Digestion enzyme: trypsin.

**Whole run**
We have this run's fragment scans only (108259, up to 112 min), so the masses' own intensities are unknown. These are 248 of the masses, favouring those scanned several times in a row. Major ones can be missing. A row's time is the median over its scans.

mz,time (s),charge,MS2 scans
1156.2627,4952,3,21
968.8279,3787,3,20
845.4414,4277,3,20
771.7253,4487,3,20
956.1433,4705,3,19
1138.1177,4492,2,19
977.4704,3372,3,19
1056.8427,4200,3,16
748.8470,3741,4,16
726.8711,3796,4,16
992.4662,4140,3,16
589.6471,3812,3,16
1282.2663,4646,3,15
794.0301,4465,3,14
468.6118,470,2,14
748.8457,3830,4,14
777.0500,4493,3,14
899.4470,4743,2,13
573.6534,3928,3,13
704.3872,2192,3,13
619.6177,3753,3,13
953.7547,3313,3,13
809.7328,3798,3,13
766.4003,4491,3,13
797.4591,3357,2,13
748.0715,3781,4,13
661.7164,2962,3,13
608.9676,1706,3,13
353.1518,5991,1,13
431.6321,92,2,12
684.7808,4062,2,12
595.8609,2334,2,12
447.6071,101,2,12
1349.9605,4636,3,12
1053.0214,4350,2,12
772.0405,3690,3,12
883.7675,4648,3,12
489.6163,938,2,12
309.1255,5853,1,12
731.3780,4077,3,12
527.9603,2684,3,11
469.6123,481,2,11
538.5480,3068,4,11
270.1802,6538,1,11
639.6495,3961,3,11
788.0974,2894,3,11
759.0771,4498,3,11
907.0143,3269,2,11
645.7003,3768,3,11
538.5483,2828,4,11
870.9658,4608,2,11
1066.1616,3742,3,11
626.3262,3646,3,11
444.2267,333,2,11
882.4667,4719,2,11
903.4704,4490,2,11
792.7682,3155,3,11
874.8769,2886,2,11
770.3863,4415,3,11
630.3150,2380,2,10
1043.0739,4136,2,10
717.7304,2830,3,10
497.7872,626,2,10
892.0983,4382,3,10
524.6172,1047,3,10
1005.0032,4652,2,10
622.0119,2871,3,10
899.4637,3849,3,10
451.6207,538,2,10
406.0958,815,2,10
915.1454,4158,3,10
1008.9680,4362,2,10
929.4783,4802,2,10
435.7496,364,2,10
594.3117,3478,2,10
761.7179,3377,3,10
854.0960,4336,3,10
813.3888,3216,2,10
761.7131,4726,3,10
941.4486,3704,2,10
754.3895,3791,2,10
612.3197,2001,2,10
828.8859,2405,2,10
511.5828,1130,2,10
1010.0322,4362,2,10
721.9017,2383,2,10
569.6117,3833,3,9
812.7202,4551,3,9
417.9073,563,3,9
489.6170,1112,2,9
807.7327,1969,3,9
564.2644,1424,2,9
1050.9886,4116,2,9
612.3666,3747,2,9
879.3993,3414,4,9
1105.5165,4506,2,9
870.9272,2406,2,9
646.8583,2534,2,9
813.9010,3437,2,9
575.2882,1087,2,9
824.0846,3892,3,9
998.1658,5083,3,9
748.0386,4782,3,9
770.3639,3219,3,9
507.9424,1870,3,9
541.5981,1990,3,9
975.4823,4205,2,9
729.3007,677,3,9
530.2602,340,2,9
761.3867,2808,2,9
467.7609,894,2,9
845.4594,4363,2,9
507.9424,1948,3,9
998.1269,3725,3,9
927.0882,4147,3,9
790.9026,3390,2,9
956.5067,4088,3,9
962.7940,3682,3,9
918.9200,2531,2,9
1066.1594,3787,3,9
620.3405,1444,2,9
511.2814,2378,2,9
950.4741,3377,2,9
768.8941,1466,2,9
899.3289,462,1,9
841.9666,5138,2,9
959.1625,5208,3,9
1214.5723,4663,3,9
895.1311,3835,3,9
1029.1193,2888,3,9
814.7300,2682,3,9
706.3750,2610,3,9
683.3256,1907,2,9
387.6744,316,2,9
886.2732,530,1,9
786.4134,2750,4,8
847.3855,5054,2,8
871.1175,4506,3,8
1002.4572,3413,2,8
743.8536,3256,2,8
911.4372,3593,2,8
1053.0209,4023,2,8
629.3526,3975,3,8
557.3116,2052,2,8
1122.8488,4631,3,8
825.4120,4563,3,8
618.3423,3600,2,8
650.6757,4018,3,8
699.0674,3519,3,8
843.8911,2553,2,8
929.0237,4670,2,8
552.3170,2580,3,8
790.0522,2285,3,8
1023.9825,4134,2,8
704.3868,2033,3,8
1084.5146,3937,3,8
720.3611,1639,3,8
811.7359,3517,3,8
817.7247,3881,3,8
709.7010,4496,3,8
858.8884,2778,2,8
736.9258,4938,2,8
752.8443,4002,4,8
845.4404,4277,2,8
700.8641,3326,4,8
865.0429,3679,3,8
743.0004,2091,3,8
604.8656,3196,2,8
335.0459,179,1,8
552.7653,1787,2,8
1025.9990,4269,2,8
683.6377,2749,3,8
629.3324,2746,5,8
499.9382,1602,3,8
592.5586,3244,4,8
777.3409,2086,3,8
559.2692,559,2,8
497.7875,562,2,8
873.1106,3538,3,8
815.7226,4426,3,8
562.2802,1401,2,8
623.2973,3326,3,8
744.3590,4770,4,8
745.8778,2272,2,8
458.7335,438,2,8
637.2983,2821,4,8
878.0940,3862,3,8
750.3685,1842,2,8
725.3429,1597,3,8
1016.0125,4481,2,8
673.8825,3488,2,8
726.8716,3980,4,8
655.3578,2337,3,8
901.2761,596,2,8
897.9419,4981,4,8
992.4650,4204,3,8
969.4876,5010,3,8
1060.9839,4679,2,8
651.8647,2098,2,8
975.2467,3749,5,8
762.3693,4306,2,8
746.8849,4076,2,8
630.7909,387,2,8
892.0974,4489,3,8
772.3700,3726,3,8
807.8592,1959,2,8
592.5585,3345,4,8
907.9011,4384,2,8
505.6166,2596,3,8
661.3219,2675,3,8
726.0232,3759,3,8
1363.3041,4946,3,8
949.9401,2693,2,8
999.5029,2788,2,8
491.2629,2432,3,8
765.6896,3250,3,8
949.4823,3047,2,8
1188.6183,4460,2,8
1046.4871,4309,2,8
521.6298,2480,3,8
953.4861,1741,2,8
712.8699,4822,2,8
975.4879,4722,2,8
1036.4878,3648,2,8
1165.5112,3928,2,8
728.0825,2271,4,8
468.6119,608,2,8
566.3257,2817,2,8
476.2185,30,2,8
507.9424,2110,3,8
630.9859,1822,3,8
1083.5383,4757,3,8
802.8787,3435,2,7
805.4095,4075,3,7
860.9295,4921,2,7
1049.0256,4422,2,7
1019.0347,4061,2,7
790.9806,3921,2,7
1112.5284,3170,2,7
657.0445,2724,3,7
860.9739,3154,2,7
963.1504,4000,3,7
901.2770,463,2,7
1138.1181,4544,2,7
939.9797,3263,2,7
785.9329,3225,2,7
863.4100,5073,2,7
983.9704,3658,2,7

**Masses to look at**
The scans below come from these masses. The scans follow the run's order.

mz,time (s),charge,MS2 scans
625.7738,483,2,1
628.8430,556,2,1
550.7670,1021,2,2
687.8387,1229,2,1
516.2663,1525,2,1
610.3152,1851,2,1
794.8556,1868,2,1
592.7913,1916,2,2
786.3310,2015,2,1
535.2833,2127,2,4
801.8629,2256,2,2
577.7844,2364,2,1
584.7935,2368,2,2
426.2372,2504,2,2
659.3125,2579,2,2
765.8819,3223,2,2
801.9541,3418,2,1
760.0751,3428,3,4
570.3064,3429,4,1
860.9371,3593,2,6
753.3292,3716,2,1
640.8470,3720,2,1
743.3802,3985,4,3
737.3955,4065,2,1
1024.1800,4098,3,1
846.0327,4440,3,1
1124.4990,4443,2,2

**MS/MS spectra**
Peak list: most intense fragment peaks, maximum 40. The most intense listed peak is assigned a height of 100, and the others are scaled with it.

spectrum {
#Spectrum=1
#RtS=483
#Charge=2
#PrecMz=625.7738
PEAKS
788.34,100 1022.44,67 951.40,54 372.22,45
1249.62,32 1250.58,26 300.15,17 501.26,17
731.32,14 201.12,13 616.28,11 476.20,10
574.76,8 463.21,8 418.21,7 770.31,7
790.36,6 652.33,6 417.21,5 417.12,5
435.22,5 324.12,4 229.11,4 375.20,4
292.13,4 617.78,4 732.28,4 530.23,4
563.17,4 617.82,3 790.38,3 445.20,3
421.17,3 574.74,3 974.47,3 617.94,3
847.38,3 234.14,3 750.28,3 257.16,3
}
Matched peaks:
y(3) +PQK 372.22
y(4) +E 501.26
y(5) +D 616.28
y(6) +D 731.32
y(7) +G 788.34
y(8) +Y 951.40
y(8)^2 476.20
y(9) +A 1022.44
b(2) +EV 229.11
b(3) +A 300.15
b(4) +Y 463.21
b(7) +GDD 750.28
y(2)-H2O 257.16
y(7)-H2O 770.31
b(4)-H2O 445.20
b(7)-H2O 732.28
a(4) 435.22
int GDDE 417.12
ID: EVAYGDDEPQK - 0.99

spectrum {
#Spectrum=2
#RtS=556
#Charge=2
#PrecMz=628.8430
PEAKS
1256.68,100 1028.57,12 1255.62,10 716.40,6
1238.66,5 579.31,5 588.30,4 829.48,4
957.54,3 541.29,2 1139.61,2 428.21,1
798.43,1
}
Matched peaks:
y(5) 588.30
y(6) +K 716.40
y(7) +L 829.48
y(8) +Q 957.54
y(9) +A 1028.57
y(10)^2 +E 579.31
b(4) 428.21
b(5) +L 541.29
b(7) +KE 798.43
y(10)-H2O 1139.61
prec 1256.68
ID: VEAQLKENGIR - 0.99

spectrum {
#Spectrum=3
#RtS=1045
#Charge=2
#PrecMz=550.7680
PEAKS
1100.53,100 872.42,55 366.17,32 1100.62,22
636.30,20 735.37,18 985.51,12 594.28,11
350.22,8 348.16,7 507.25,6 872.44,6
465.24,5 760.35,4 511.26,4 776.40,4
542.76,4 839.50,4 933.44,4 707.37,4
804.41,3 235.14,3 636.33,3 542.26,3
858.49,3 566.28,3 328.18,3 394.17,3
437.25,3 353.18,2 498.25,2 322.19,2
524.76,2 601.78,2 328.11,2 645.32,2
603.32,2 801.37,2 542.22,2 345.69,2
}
Matched peaks:
y(3) +C[Carbamidomethyl]SK 394.17
y(4) +I 507.25
y(5) +E 636.30
y(6) +V 735.37
y(7) +H 872.44
y(8) +I 985.51
b(3) +DIH 366.17
b(4) +V 465.24
b(5) +E 594.28
b(6) +I 707.37
b(3)-H2O 348.16
a(5) 566.28
prec-NH3^2 542.26
prec 1100.53
int IHV 350.22
prec-NH3^2 iso1 542.76
ID: DIHVEIC[Carbamidomethyl]SK - 0.99

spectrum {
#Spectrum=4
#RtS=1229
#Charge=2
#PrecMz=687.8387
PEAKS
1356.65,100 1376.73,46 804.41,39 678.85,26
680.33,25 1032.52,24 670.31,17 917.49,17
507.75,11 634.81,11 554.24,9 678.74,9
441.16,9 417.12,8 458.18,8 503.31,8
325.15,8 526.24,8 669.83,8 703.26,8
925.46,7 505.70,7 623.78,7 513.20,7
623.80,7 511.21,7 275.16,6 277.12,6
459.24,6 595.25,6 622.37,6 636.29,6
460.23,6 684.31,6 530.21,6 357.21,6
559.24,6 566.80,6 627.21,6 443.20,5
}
Matched peaks:
y(6) 804.41
y(7) +L 917.49
y(8) +D 1032.52
b(4) 458.18
b(3)-H2O 325.15
b(4)-NH3 441.16
b(5)-NH3 554.24
prec-H2O^2 678.85
ID: NEVDLDEKREK - 0.60 / anything else - 0.40

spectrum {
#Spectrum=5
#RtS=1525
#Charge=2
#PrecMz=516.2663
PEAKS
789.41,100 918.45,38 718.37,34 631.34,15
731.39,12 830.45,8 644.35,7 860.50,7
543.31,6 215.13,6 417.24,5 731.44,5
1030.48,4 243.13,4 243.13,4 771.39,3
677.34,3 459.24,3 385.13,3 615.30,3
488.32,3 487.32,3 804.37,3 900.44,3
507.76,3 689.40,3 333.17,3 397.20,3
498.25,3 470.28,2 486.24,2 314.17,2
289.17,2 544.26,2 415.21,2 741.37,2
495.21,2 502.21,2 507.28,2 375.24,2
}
Matched peaks:
y(3) +LER 417.24
y(5) +DV 631.34
y(6) +S 718.37
y(7) +A 789.41
y(8) +E 918.45
b(2) +IE 243.13
b(3) +A 314.17
b(6) +SDV 615.30
y(7)-H2O 771.39
y(8)-H2O 900.44
prec-NH3^2 507.76
ID: IEASDVLER - 0.90

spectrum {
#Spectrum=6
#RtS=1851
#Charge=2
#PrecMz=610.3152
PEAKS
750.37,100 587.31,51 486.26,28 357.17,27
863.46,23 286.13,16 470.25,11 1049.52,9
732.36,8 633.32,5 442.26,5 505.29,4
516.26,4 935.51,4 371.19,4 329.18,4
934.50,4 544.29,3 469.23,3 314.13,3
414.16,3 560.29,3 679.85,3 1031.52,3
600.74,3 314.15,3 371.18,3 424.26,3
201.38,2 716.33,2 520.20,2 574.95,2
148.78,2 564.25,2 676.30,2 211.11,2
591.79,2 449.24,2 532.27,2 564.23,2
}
Matched peaks:
y(4) 486.26
y(5) +T 587.31
y(6) +Y 750.37
y(7) +I 863.46
y(8) +A 934.50
y(9) +D 1049.52
b(3) +AVD 286.13
b(4) +A 357.17
b(5) +I 470.25
b(6) +Y 633.32
y(3)-H2O 371.19
y(4)-NH3 469.23
y(6)-H2O 732.36
y(9)-H2O 1031.52
y(9)-H2O^2 516.26
a(4) 329.18
a(5) 442.26
int AIYT 449.24
ID: AVDAIYTPVDR - 0.99

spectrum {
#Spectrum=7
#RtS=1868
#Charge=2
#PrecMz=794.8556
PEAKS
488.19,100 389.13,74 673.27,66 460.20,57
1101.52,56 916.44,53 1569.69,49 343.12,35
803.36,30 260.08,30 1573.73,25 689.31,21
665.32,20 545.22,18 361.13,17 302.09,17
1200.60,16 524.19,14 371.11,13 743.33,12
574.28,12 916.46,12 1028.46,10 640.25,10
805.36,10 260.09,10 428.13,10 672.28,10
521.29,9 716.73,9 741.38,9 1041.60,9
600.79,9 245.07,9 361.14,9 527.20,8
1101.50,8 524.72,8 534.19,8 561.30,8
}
Matched peaks:
y(4) 574.28
y(5) +D 689.31
y(6) +N 803.36
y(7) +L 916.44
y(9) +GQ 1101.52
y(10) +V 1200.60
y(10)^2 600.79
y(11)^2 +E 665.32
b(3) +SGD 260.09
b(4) +E 389.13
b(5) +V 488.19
b(6) +G 545.22
b(7) +Q 673.27
y(5)-NH3 672.28
b(4)-H2O 371.11
b(6)-H2O 527.20
a(5) 460.20
int GDE 302.09
ID: SGDEVGQLNDYTYK - 0.99

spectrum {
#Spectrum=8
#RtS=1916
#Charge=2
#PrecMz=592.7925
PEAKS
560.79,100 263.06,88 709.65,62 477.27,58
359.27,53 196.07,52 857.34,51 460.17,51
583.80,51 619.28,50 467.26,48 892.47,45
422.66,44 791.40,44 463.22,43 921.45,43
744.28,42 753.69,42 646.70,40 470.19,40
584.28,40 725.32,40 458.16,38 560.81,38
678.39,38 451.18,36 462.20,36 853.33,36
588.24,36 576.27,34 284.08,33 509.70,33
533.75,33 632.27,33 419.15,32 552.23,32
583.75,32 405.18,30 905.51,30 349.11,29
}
Matched peaks:
y(3) +IVK 359.27
y(8)-NH3 905.51
prec-H2O^2 583.80
prec-NH3^2 584.28
ID: M[Oxidation]DGTEYIIVK - 0.60 / anything else - 0.40

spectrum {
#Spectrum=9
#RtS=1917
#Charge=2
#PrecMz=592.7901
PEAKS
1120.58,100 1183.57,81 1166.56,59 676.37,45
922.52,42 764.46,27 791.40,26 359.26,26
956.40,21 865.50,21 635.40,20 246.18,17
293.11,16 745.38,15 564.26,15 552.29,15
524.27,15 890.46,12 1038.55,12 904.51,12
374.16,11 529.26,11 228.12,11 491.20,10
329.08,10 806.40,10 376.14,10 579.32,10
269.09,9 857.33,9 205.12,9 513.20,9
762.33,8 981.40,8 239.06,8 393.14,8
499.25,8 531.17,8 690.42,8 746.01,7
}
Matched peaks:
y(2) +VK 246.18
y(3) +I 359.26
y(5) +YI 635.40
y(6) +E 764.46
y(7) +T 865.50
y(8) +G 922.52
y(8)-H2O 904.51
b(7)-CH4SO 762.33
ID: M[Oxidation]DGTEYIIVK - 0.99

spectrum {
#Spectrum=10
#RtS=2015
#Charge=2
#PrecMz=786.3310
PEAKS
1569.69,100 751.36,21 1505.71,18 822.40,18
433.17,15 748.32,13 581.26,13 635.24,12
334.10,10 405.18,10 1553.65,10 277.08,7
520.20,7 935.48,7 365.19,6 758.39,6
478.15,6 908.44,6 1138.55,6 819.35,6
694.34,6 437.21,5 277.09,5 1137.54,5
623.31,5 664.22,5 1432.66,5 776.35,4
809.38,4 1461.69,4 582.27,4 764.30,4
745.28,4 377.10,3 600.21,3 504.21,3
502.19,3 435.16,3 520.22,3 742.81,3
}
Matched peaks:
y(3) +FDR 437.21
y(5) +SV 623.31
y(6) +A 694.34
y(8) +VD 908.44
y(13)^2 742.81
b(3) +SC[Carbamidomethyl]E 377.10
b(4) +T 478.15
b(6) +GE 664.22
b(7)-H2O 745.28
ID: SC[Carbamidomethyl]ETGEVDASVFDR - 0.90

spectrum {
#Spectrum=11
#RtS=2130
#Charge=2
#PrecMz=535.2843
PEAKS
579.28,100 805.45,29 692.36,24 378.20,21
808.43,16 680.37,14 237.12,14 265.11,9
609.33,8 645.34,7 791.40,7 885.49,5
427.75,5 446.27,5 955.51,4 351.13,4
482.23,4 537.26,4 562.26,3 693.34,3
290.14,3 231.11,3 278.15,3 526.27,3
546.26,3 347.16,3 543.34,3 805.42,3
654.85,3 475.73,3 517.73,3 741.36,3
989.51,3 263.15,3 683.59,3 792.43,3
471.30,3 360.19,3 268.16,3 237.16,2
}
Matched peaks:
y(4) 482.23
y(5) +P 579.28
y(6) +I 692.36
y(7) +L 805.45
b(2) +TY 265.11
b(3) +L 378.20
b(7) 808.43
y(5)-NH3 562.26
b(3)-H2O 360.19
a(2) 237.12
prec-H2O^2 526.27
ID: TYLIPYGSR - 0.99

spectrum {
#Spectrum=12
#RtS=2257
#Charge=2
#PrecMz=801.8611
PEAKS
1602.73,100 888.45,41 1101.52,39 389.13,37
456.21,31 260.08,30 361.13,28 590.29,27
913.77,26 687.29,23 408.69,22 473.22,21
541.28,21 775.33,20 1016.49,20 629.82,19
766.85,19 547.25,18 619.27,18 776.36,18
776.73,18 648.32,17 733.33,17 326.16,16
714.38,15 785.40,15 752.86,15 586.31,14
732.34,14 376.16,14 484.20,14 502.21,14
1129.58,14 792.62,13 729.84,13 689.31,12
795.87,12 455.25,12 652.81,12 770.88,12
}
Matched peaks:
y(5) 689.31
y(9) 1101.52
y(12)^2 +DE[Methyl]V 729.84
b(3) +SGD 260.08
b(5) +E[Methyl]V 502.21
b(7) +GQ 687.29
b(5)-H2O 484.20
prec 1602.73
ID: SGDE[Methyl]VGQLNDYTYK - 0.15 / SGD[Methyl]EVGQLNDYTYK - 0.10 / anything else - 0.75
Too few site-determining ions to place the modification firmly.

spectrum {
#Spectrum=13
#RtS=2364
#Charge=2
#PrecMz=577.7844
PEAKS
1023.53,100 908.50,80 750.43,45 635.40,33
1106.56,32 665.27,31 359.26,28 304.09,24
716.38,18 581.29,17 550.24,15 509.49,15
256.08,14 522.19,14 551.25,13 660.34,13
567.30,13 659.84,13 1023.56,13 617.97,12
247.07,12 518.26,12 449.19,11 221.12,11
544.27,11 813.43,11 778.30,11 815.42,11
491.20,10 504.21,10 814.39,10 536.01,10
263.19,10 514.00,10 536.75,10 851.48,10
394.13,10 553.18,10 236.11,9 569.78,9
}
Matched peaks:
y(3) +IVK 359.26
y(5) +YI 635.40
y(6) +D 750.43
y(7) +T 851.48
y(8) +G 908.50
y(9) +D 1023.53
b(2) +MD 247.07
b(3) +G 304.09
b(7)-H2O 778.30
ID: MDGTDYIIVK - 0.99

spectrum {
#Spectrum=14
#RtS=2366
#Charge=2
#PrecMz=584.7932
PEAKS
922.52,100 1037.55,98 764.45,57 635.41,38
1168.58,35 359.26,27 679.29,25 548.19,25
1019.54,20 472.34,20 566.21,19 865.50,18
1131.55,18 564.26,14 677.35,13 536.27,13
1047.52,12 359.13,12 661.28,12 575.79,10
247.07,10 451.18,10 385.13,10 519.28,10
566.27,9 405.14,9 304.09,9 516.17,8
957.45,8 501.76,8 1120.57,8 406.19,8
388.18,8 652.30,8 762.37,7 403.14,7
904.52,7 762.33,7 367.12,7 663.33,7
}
Relative to scan 9, this peptide measures about 15.99 Da lighter. Shared peaks include that scan's y(3), y(5), y(6), y(7) and y(8).
Matched peaks:
y(3) +IVK 359.26
y(4) +I 472.34
y(5) +Y 635.41
y(6) +E 764.45
y(7) +T 865.50
y(8) +G 922.52
y(9) +D 1037.55
y(9)^2 519.28
b(2) +MD 247.07
b(3) +G 304.09
b(4) +T 405.14
y(8)-H2O 904.52
y(9)-H2O 1019.54
b(5)-H2O 516.17
prec-H2O^2 575.79
prec 1168.58
int EYI-H2O 388.18
int EYI 406.19
int GTEY 451.18
ID: MDGTEYIIVK - 0.99

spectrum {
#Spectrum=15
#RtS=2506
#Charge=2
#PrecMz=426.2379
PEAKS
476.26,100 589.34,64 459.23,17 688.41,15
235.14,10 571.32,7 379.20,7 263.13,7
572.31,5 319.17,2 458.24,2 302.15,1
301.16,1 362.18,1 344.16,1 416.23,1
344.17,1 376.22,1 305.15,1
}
Matched peaks:
y(3) +GFR 379.20
y(4) +P 476.26
y(5) +I 589.34
y(6) +V 688.41
b(2) +YV 263.13
b(3) +I 376.22
y(2)-NH3 305.15
y(3)-NH3 362.18
y(4)-H2O 458.24
y(4)-NH3 459.23
y(5)-NH3 572.31
a(2) 235.14
int PGF 302.15
ID: YVIPGFR - 0.98

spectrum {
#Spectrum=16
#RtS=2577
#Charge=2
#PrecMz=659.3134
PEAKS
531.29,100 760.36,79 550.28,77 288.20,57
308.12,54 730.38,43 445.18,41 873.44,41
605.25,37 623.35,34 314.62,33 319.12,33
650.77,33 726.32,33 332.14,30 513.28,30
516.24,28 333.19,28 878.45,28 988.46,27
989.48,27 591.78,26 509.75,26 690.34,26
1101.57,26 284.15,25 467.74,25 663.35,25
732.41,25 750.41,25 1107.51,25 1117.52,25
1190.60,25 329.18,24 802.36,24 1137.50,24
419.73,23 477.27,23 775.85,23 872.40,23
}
Matched peaks:
y(2) +WK 333.19
y(4) +PT 531.29
y(6) +ND 760.36
y(7) +L 873.44
y(8) +D 988.46
y(9) +L 1101.57
b(4) 445.18
y(4)-H2O 513.28
ID: SELDLNDPTWK - 0.99

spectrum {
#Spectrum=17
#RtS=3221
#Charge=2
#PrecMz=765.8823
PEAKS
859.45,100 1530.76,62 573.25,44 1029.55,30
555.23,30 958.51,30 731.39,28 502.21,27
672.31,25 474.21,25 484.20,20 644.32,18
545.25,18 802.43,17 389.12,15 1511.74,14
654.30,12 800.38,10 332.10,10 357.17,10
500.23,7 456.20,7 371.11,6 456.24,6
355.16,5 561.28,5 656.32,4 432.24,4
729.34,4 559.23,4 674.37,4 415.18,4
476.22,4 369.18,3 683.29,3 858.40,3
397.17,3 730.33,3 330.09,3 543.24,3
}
Matched peaks:
y(4) 432.24
y(5) +E 561.28
y(6) +L 674.37
y(7) +G 731.39
y(8) +A 802.43
y(9) +G 859.45
y(10) +V 958.51
y(11) +A 1029.55
b(3) +SED 332.10
b(4) +G 389.12
b(5) +L 502.21
b(6) +A 573.25
b(7) +V 672.31
b(8) +G 729.34
b(9) +A 800.38
b(4)-H2O 371.11
b(5)-H2O 484.20
b(6)-H2O 555.23
b(7)-H2O 654.30
a(5) 474.21
a(6) 545.25
a(7) 644.32
prec 1530.76
int DGLA 357.17
int EDGL 415.18
ID: SEDGLAVGAGLEDLGK - 0.99

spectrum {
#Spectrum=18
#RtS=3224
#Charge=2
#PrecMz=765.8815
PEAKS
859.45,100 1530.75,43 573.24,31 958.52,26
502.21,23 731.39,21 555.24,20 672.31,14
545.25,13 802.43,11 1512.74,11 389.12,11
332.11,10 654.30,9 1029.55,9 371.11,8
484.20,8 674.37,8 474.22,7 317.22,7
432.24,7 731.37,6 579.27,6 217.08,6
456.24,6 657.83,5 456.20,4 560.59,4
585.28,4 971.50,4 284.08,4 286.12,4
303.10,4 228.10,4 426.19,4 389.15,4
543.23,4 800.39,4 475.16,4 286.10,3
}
The same precursor as scan 17 and at about the same time. Shared peaks include that scan's b(7), y(4), y(6), y(7), y(8), y(9), y(10) and y(11).
Matched peaks:
y(3) +LGK 317.22
y(4) +D 432.24
y(6) +LE 674.37
y(7) +G 731.39
y(8) +A 802.43
y(9) +G 859.45
y(10) +V 958.52
y(11) +A 1029.55
b(2) +SE 217.08
b(3) +D 332.11
b(4) +G 389.12
b(5) +L 502.21
b(6) +A 573.24
b(7) +V 672.31
b(4)-H2O 371.11
b(5)-H2O 484.20
b(6)-H2O 555.24
b(7)-H2O 654.30
a(5) 474.22
a(6) 545.25
prec 1530.75
ID: SEDGLAVGAGLEDLGK - 0.99

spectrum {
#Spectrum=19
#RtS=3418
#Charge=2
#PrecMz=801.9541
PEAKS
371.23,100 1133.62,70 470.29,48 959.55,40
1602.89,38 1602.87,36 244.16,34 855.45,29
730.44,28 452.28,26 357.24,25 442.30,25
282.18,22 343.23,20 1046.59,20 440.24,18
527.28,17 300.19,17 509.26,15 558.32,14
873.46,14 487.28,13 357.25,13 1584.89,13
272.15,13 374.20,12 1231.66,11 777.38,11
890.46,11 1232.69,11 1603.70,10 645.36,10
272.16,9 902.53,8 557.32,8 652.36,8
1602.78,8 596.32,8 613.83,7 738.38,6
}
Matched peaks:
y(8) 873.46
y(10) +FL 1133.62
y(11) +V 1232.69
b(3) +EKL 371.23
b(4) +V 470.29
b(6) +FL 730.44
y(8)-H2O 855.45
b(4)-H2O 452.28
a(3) 343.23
a(4) 442.30
ID: EKLVFLERGSLPSK - 0.30 / anything else - 0.70

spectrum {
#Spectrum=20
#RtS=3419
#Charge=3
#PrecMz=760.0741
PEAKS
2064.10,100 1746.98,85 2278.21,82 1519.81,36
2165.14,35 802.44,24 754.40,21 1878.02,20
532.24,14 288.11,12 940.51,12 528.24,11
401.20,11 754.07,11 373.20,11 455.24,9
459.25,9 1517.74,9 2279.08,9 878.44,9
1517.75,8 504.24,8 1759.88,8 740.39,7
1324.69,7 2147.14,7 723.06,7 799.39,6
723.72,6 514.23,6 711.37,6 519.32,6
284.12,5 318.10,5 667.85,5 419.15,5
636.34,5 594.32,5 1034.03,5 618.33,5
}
Matched peaks:
y(4) 519.32
y(7) +PAD 802.44
y(12)^2 594.32
y(13) +H 1324.69
y(17) 1746.98
y(18) +M 1878.02
y(20) +GE 2064.10
y(21) +T 2165.14
b(4) 401.20
b(5) +M 532.24
b(18) 1759.88
y(15)-NH3 1519.81
y(21)-H2O 2147.14
b(5)-H2O 514.23
a(4) 373.20
a(5) 504.24
prec-H2O^3 754.07
prec-NH3^3 754.40
prec 2278.21
int PAD 284.12
int TGE 288.11
int TGEM 419.15
int PADMI 528.24
ID: LTGEMPLVLHGGTGIPADMIKK - 0.90

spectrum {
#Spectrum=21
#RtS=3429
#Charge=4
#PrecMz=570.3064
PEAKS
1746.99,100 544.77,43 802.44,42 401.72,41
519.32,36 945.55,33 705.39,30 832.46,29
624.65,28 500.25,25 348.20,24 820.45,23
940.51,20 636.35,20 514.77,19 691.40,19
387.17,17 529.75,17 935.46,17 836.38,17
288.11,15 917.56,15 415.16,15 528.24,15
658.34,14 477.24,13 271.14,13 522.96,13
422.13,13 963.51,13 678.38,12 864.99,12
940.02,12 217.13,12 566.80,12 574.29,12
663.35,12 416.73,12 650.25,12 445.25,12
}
The same neutral mass as scan 20, at another charge and at about the same time. Recurring here: that scan's y(4), y(7) and y(17).
Matched peaks:
y(4) 519.32
y(6) +AD 705.39
y(7) +P 802.44
y(7)^2 401.72
y(17) 1746.99
y(17)-H2O^2 864.99
int GEMP 415.16
int PADMI 528.24
ID: LTGEMPLVLHGGTGIPADMIKK - 0.60 / anything else - 0.40

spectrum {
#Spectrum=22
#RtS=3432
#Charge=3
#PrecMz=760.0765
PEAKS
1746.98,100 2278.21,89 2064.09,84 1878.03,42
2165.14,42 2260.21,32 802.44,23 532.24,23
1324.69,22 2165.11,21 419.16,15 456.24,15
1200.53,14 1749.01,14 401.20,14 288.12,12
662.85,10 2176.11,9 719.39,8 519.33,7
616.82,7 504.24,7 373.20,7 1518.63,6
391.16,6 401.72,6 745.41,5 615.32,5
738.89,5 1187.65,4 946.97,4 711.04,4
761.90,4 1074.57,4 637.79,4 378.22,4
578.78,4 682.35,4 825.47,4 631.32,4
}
Same precursor as scan 20 and at about the same time. Shared peaks include that scan's b(5), y(4), y(7), y(13), y(17), y(18), y(20) and y(21).
Matched peaks:
y(4) 519.33
y(7) +PAD 802.44
y(7)^2 401.72
y(12) 1187.65
y(13) +H 1324.69
y(13)^2 662.85
y(14)^2 +L 719.39
y(16)^2 +LV 825.47
y(17) +P 1746.98
y(18) +M 1878.03
y(20) +GE 2064.09
y(21) +T 2165.14
b(4) 401.20
b(5) +M 532.24
b(14)^2 682.35
b(15)^2 +I 738.89
y(21)-NH3^2 1074.57
a(5) 504.24
prec 2278.21
int TGE 288.12
int TGEM 419.16
ID: LTGEMPLVLHGGTGIPADMIKK - 0.99

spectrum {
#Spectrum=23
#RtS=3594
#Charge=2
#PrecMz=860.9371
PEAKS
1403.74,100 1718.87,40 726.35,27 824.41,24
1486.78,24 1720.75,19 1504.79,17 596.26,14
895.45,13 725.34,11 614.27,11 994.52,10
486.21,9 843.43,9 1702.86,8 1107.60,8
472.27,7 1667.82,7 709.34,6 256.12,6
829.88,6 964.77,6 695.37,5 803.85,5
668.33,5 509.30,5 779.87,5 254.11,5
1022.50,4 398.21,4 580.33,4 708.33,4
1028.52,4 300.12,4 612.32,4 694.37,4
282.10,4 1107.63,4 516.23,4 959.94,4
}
Matched peaks:
y(6) 725.34
y(7) +V 824.41
y(8) +A 895.45
y(9) +V 994.52
y(10) +I 1107.60
y(13) +PAQ 1403.74
y(14) +T 1504.79
b(5) 486.21
b(6) +Q 614.27
y(6)-NH3 708.33
y(14)-H2O 1486.78
b(3)-H2O 300.12
b(6)-H2O 596.26
b(7)-H2O 709.34
int PAQIV 509.30
ID: DTTPAQIVAVYENTAK - 0.99

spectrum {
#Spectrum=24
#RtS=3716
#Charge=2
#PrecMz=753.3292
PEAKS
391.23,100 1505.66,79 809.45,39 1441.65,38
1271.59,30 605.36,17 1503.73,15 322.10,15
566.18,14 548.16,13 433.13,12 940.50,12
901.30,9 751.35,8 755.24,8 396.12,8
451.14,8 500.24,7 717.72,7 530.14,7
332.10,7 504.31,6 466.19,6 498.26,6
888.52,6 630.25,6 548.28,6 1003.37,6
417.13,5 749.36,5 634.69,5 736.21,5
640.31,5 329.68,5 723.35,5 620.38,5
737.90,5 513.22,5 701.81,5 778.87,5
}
Matched peaks:
y(3) +PFK 391.23
y(4) +I 504.31
y(5) +T 605.36
y(7) +GF 809.45
y(8) +M 940.50
y(11) +SED 1271.59
b(3) +SM[Oxidation]S 322.10
b(4) +E 451.14
b(5) +D 566.18
b(8) +MGF 901.30
b(4)-H2O 433.13
b(5)-H2O 548.16
b(7)-H2O 736.21
prec 1505.66
int SED 332.10
ID: SM[Oxidation]SEDMGFTIPFK - 0.99

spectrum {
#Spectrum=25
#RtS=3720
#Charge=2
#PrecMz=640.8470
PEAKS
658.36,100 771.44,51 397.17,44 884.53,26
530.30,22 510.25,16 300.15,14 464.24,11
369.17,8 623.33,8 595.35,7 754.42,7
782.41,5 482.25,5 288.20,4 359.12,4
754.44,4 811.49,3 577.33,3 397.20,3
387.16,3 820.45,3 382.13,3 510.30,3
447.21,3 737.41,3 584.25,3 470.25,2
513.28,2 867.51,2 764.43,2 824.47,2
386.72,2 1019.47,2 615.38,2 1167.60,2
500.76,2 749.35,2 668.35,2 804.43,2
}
Matched peaks:
y(2) +LR 288.20
y(4) +NQ 530.30
y(5) +Q 658.36
y(6) +I 771.44
y(7) +L 884.53
b(4) 397.17
b(5) +L 510.25
b(6) +I 623.33
y(4)-NH3 513.28
y(6)-NH3 754.42
y(7)-NH3 867.51
a(4) 369.17
a(5) 482.25
ID: [Gln->pyro-Glu]-QVGELIQNQLR - 0.99

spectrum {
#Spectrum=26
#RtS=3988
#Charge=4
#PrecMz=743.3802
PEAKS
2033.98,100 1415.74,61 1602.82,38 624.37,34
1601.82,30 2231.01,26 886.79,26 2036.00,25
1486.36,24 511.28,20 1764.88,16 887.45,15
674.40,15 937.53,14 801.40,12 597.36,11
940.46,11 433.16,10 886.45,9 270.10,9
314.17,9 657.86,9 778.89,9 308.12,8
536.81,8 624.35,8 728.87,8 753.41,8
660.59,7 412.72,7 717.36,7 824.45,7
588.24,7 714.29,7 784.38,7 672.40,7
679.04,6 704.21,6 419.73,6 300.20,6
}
Matched peaks:
y(6) 672.40
y(13)^2 657.86
y(14) +T 1415.74
y(15) +W 1601.82
y(16) +Y 1764.88
y(17)^2 +D 940.46
y(19) +PG 2033.98
y(25)^3 886.45
b(3) +ALE 314.17
b(8) 824.45
b(9) +L 937.53
int PGKEV 511.28
int PGKEVL 624.37
y(25)^3 iso1 886.79
y(15) iso1 1602.82
ID: ALEPGKEVLPGDYWTGADAAEKEIIAAR - 0.90

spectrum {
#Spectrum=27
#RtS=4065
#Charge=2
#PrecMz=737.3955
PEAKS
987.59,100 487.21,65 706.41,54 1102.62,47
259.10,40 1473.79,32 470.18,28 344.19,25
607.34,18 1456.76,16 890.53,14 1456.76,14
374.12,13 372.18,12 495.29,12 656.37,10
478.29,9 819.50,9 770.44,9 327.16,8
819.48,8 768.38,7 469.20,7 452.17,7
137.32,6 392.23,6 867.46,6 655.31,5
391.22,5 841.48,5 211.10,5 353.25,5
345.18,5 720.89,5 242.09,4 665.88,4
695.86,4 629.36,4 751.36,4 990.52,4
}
Matched peaks:
y(4) 478.29
y(5) +E 607.34
y(6) +V 706.41
y(7) +I 819.50
y(8) +A 890.53
y(9) +P 987.59
y(10) +D 1102.62
b(3) +SGN 259.10
b(4) +I 372.18
b(5) +D 487.21
b(7) +PA 655.31
b(8) +I 768.38
b(9) +V 867.46
y(12)-H2O^2 656.37
b(5)-H2O 469.20
b(5)-NH3 470.18
b(8)-NH3 751.36
prec 1473.79
ID: SGNIDPAIVEFIAK - 0.99

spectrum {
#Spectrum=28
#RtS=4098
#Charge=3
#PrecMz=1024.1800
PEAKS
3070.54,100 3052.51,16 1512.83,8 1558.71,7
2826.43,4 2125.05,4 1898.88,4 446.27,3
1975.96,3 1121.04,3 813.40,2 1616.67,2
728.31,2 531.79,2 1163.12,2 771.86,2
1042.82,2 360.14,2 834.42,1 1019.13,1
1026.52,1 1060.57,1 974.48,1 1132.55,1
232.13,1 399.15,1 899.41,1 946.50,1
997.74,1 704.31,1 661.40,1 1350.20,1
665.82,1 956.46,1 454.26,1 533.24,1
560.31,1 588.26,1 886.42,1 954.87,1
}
Matched peaks:
y(4) 446.27
y(9) 946.50
y(15) 1512.83
y(22)^2 1163.12
b(6) 588.26
b(15) 1558.71
b(19) 1898.88
b(21) +LL 2125.05
b(8)-H2O 728.31
prec 3070.54
ID: DLGSTNGTYVEGHQVPAATLLDGNTITIGR - 0.60 / anything else - 0.40

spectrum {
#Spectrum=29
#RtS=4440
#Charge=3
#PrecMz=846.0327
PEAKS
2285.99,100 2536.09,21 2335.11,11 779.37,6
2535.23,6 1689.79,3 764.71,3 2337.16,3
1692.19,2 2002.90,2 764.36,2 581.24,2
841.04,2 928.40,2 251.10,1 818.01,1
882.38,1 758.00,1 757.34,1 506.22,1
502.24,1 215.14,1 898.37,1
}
Matched peaks: no assignments
ID: not identified

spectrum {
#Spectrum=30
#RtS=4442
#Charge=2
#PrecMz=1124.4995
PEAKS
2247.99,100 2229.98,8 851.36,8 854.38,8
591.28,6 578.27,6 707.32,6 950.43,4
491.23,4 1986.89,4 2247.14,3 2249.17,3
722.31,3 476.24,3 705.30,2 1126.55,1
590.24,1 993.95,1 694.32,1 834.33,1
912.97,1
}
Matched peaks:
y(5) 578.27
y(6) +E 707.32
y(7) +F 854.38
y(17) 1986.89
y(17)^2 993.95
b(4) 476.24
b(5) +D 591.28
b(6) +M 722.31
b(7) +E 851.36
b(8) +V 950.43
b(6)-NH3 705.30
b(7)-NH3 834.33
a(6) 694.32
prec 2247.99
ID: FNLTDMEVTDEVFESEQSK - 0.99

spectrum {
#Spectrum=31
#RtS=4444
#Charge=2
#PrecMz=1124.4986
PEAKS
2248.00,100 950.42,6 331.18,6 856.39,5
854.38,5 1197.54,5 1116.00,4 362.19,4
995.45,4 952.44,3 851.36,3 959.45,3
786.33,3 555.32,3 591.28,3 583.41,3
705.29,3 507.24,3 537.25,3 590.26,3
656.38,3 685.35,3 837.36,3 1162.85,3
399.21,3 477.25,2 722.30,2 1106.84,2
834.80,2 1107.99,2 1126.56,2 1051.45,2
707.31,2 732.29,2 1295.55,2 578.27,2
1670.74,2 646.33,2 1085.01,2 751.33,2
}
The same precursor as scan 30 and at about the same time. Recurring here: that scan's b(5), b(7), b(8), y(5), y(6) and y(7).
Matched peaks:
y(5) 578.27
y(6) +E 707.31
y(7) +F 854.38
y(10) +DEV 1197.54
b(5) 591.28
b(7) +ME 851.36
b(8) +V 950.42
b(11) +TDE 1295.55
b(14) +VFE 1670.74
y(7)-NH3 837.36
y(10)-H2O^2 590.26
b(6)-NH3 705.29
prec-NH3^2 1116.00
prec 2248.00
ID: FNLTDMEVTDEVFESEQSK - 0.90

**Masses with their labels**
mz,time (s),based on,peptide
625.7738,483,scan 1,EVAYGDDEPQK
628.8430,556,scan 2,VEAQLKENGIR
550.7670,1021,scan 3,DIHVEIC[Carbamidomethyl]SK
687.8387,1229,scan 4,NEVDLDEKREK (uncertain)
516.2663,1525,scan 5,IEASDVLER
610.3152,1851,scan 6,AVDAIYTPVDR
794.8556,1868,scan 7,SGDEVGQLNDYTYK
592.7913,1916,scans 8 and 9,M[Oxidation]DGTEYIIVK
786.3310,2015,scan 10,SC[Carbamidomethyl]ETGEVDASVFDR
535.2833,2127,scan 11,TYLIPYGSR
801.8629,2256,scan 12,SGDE[Methyl]VGQLNDYTYK (only a guess)
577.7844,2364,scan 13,MDGTDYIIVK
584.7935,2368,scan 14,MDGTEYIIVK
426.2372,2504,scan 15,YVIPGFR
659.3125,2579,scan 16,SELDLNDPTWK
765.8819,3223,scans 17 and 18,SEDGLAVGAGLEDLGK
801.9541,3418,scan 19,EKLVFLERGSLPSK (only a guess)
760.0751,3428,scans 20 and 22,LTGEMPLVLHGGTGIPADMIKK
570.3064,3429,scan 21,LTGEMPLVLHGGTGIPADMIKK (uncertain)
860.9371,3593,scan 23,DTTPAQIVAVYENTAK
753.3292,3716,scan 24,SM[Oxidation]SEDMGFTIPFK
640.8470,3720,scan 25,[Gln->pyro-Glu]-QVGELIQNQLR
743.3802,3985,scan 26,ALEPGKEVLPGDYWTGADAAEKEIIAAR
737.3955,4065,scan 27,SGNIDPAIVEFIAK
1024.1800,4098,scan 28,DLGSTNGTYVEGHQVPAATLLDGNTITIGR (uncertain)
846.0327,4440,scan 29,unknown
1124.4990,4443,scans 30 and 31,FNLTDMEVTDEVFESEQSK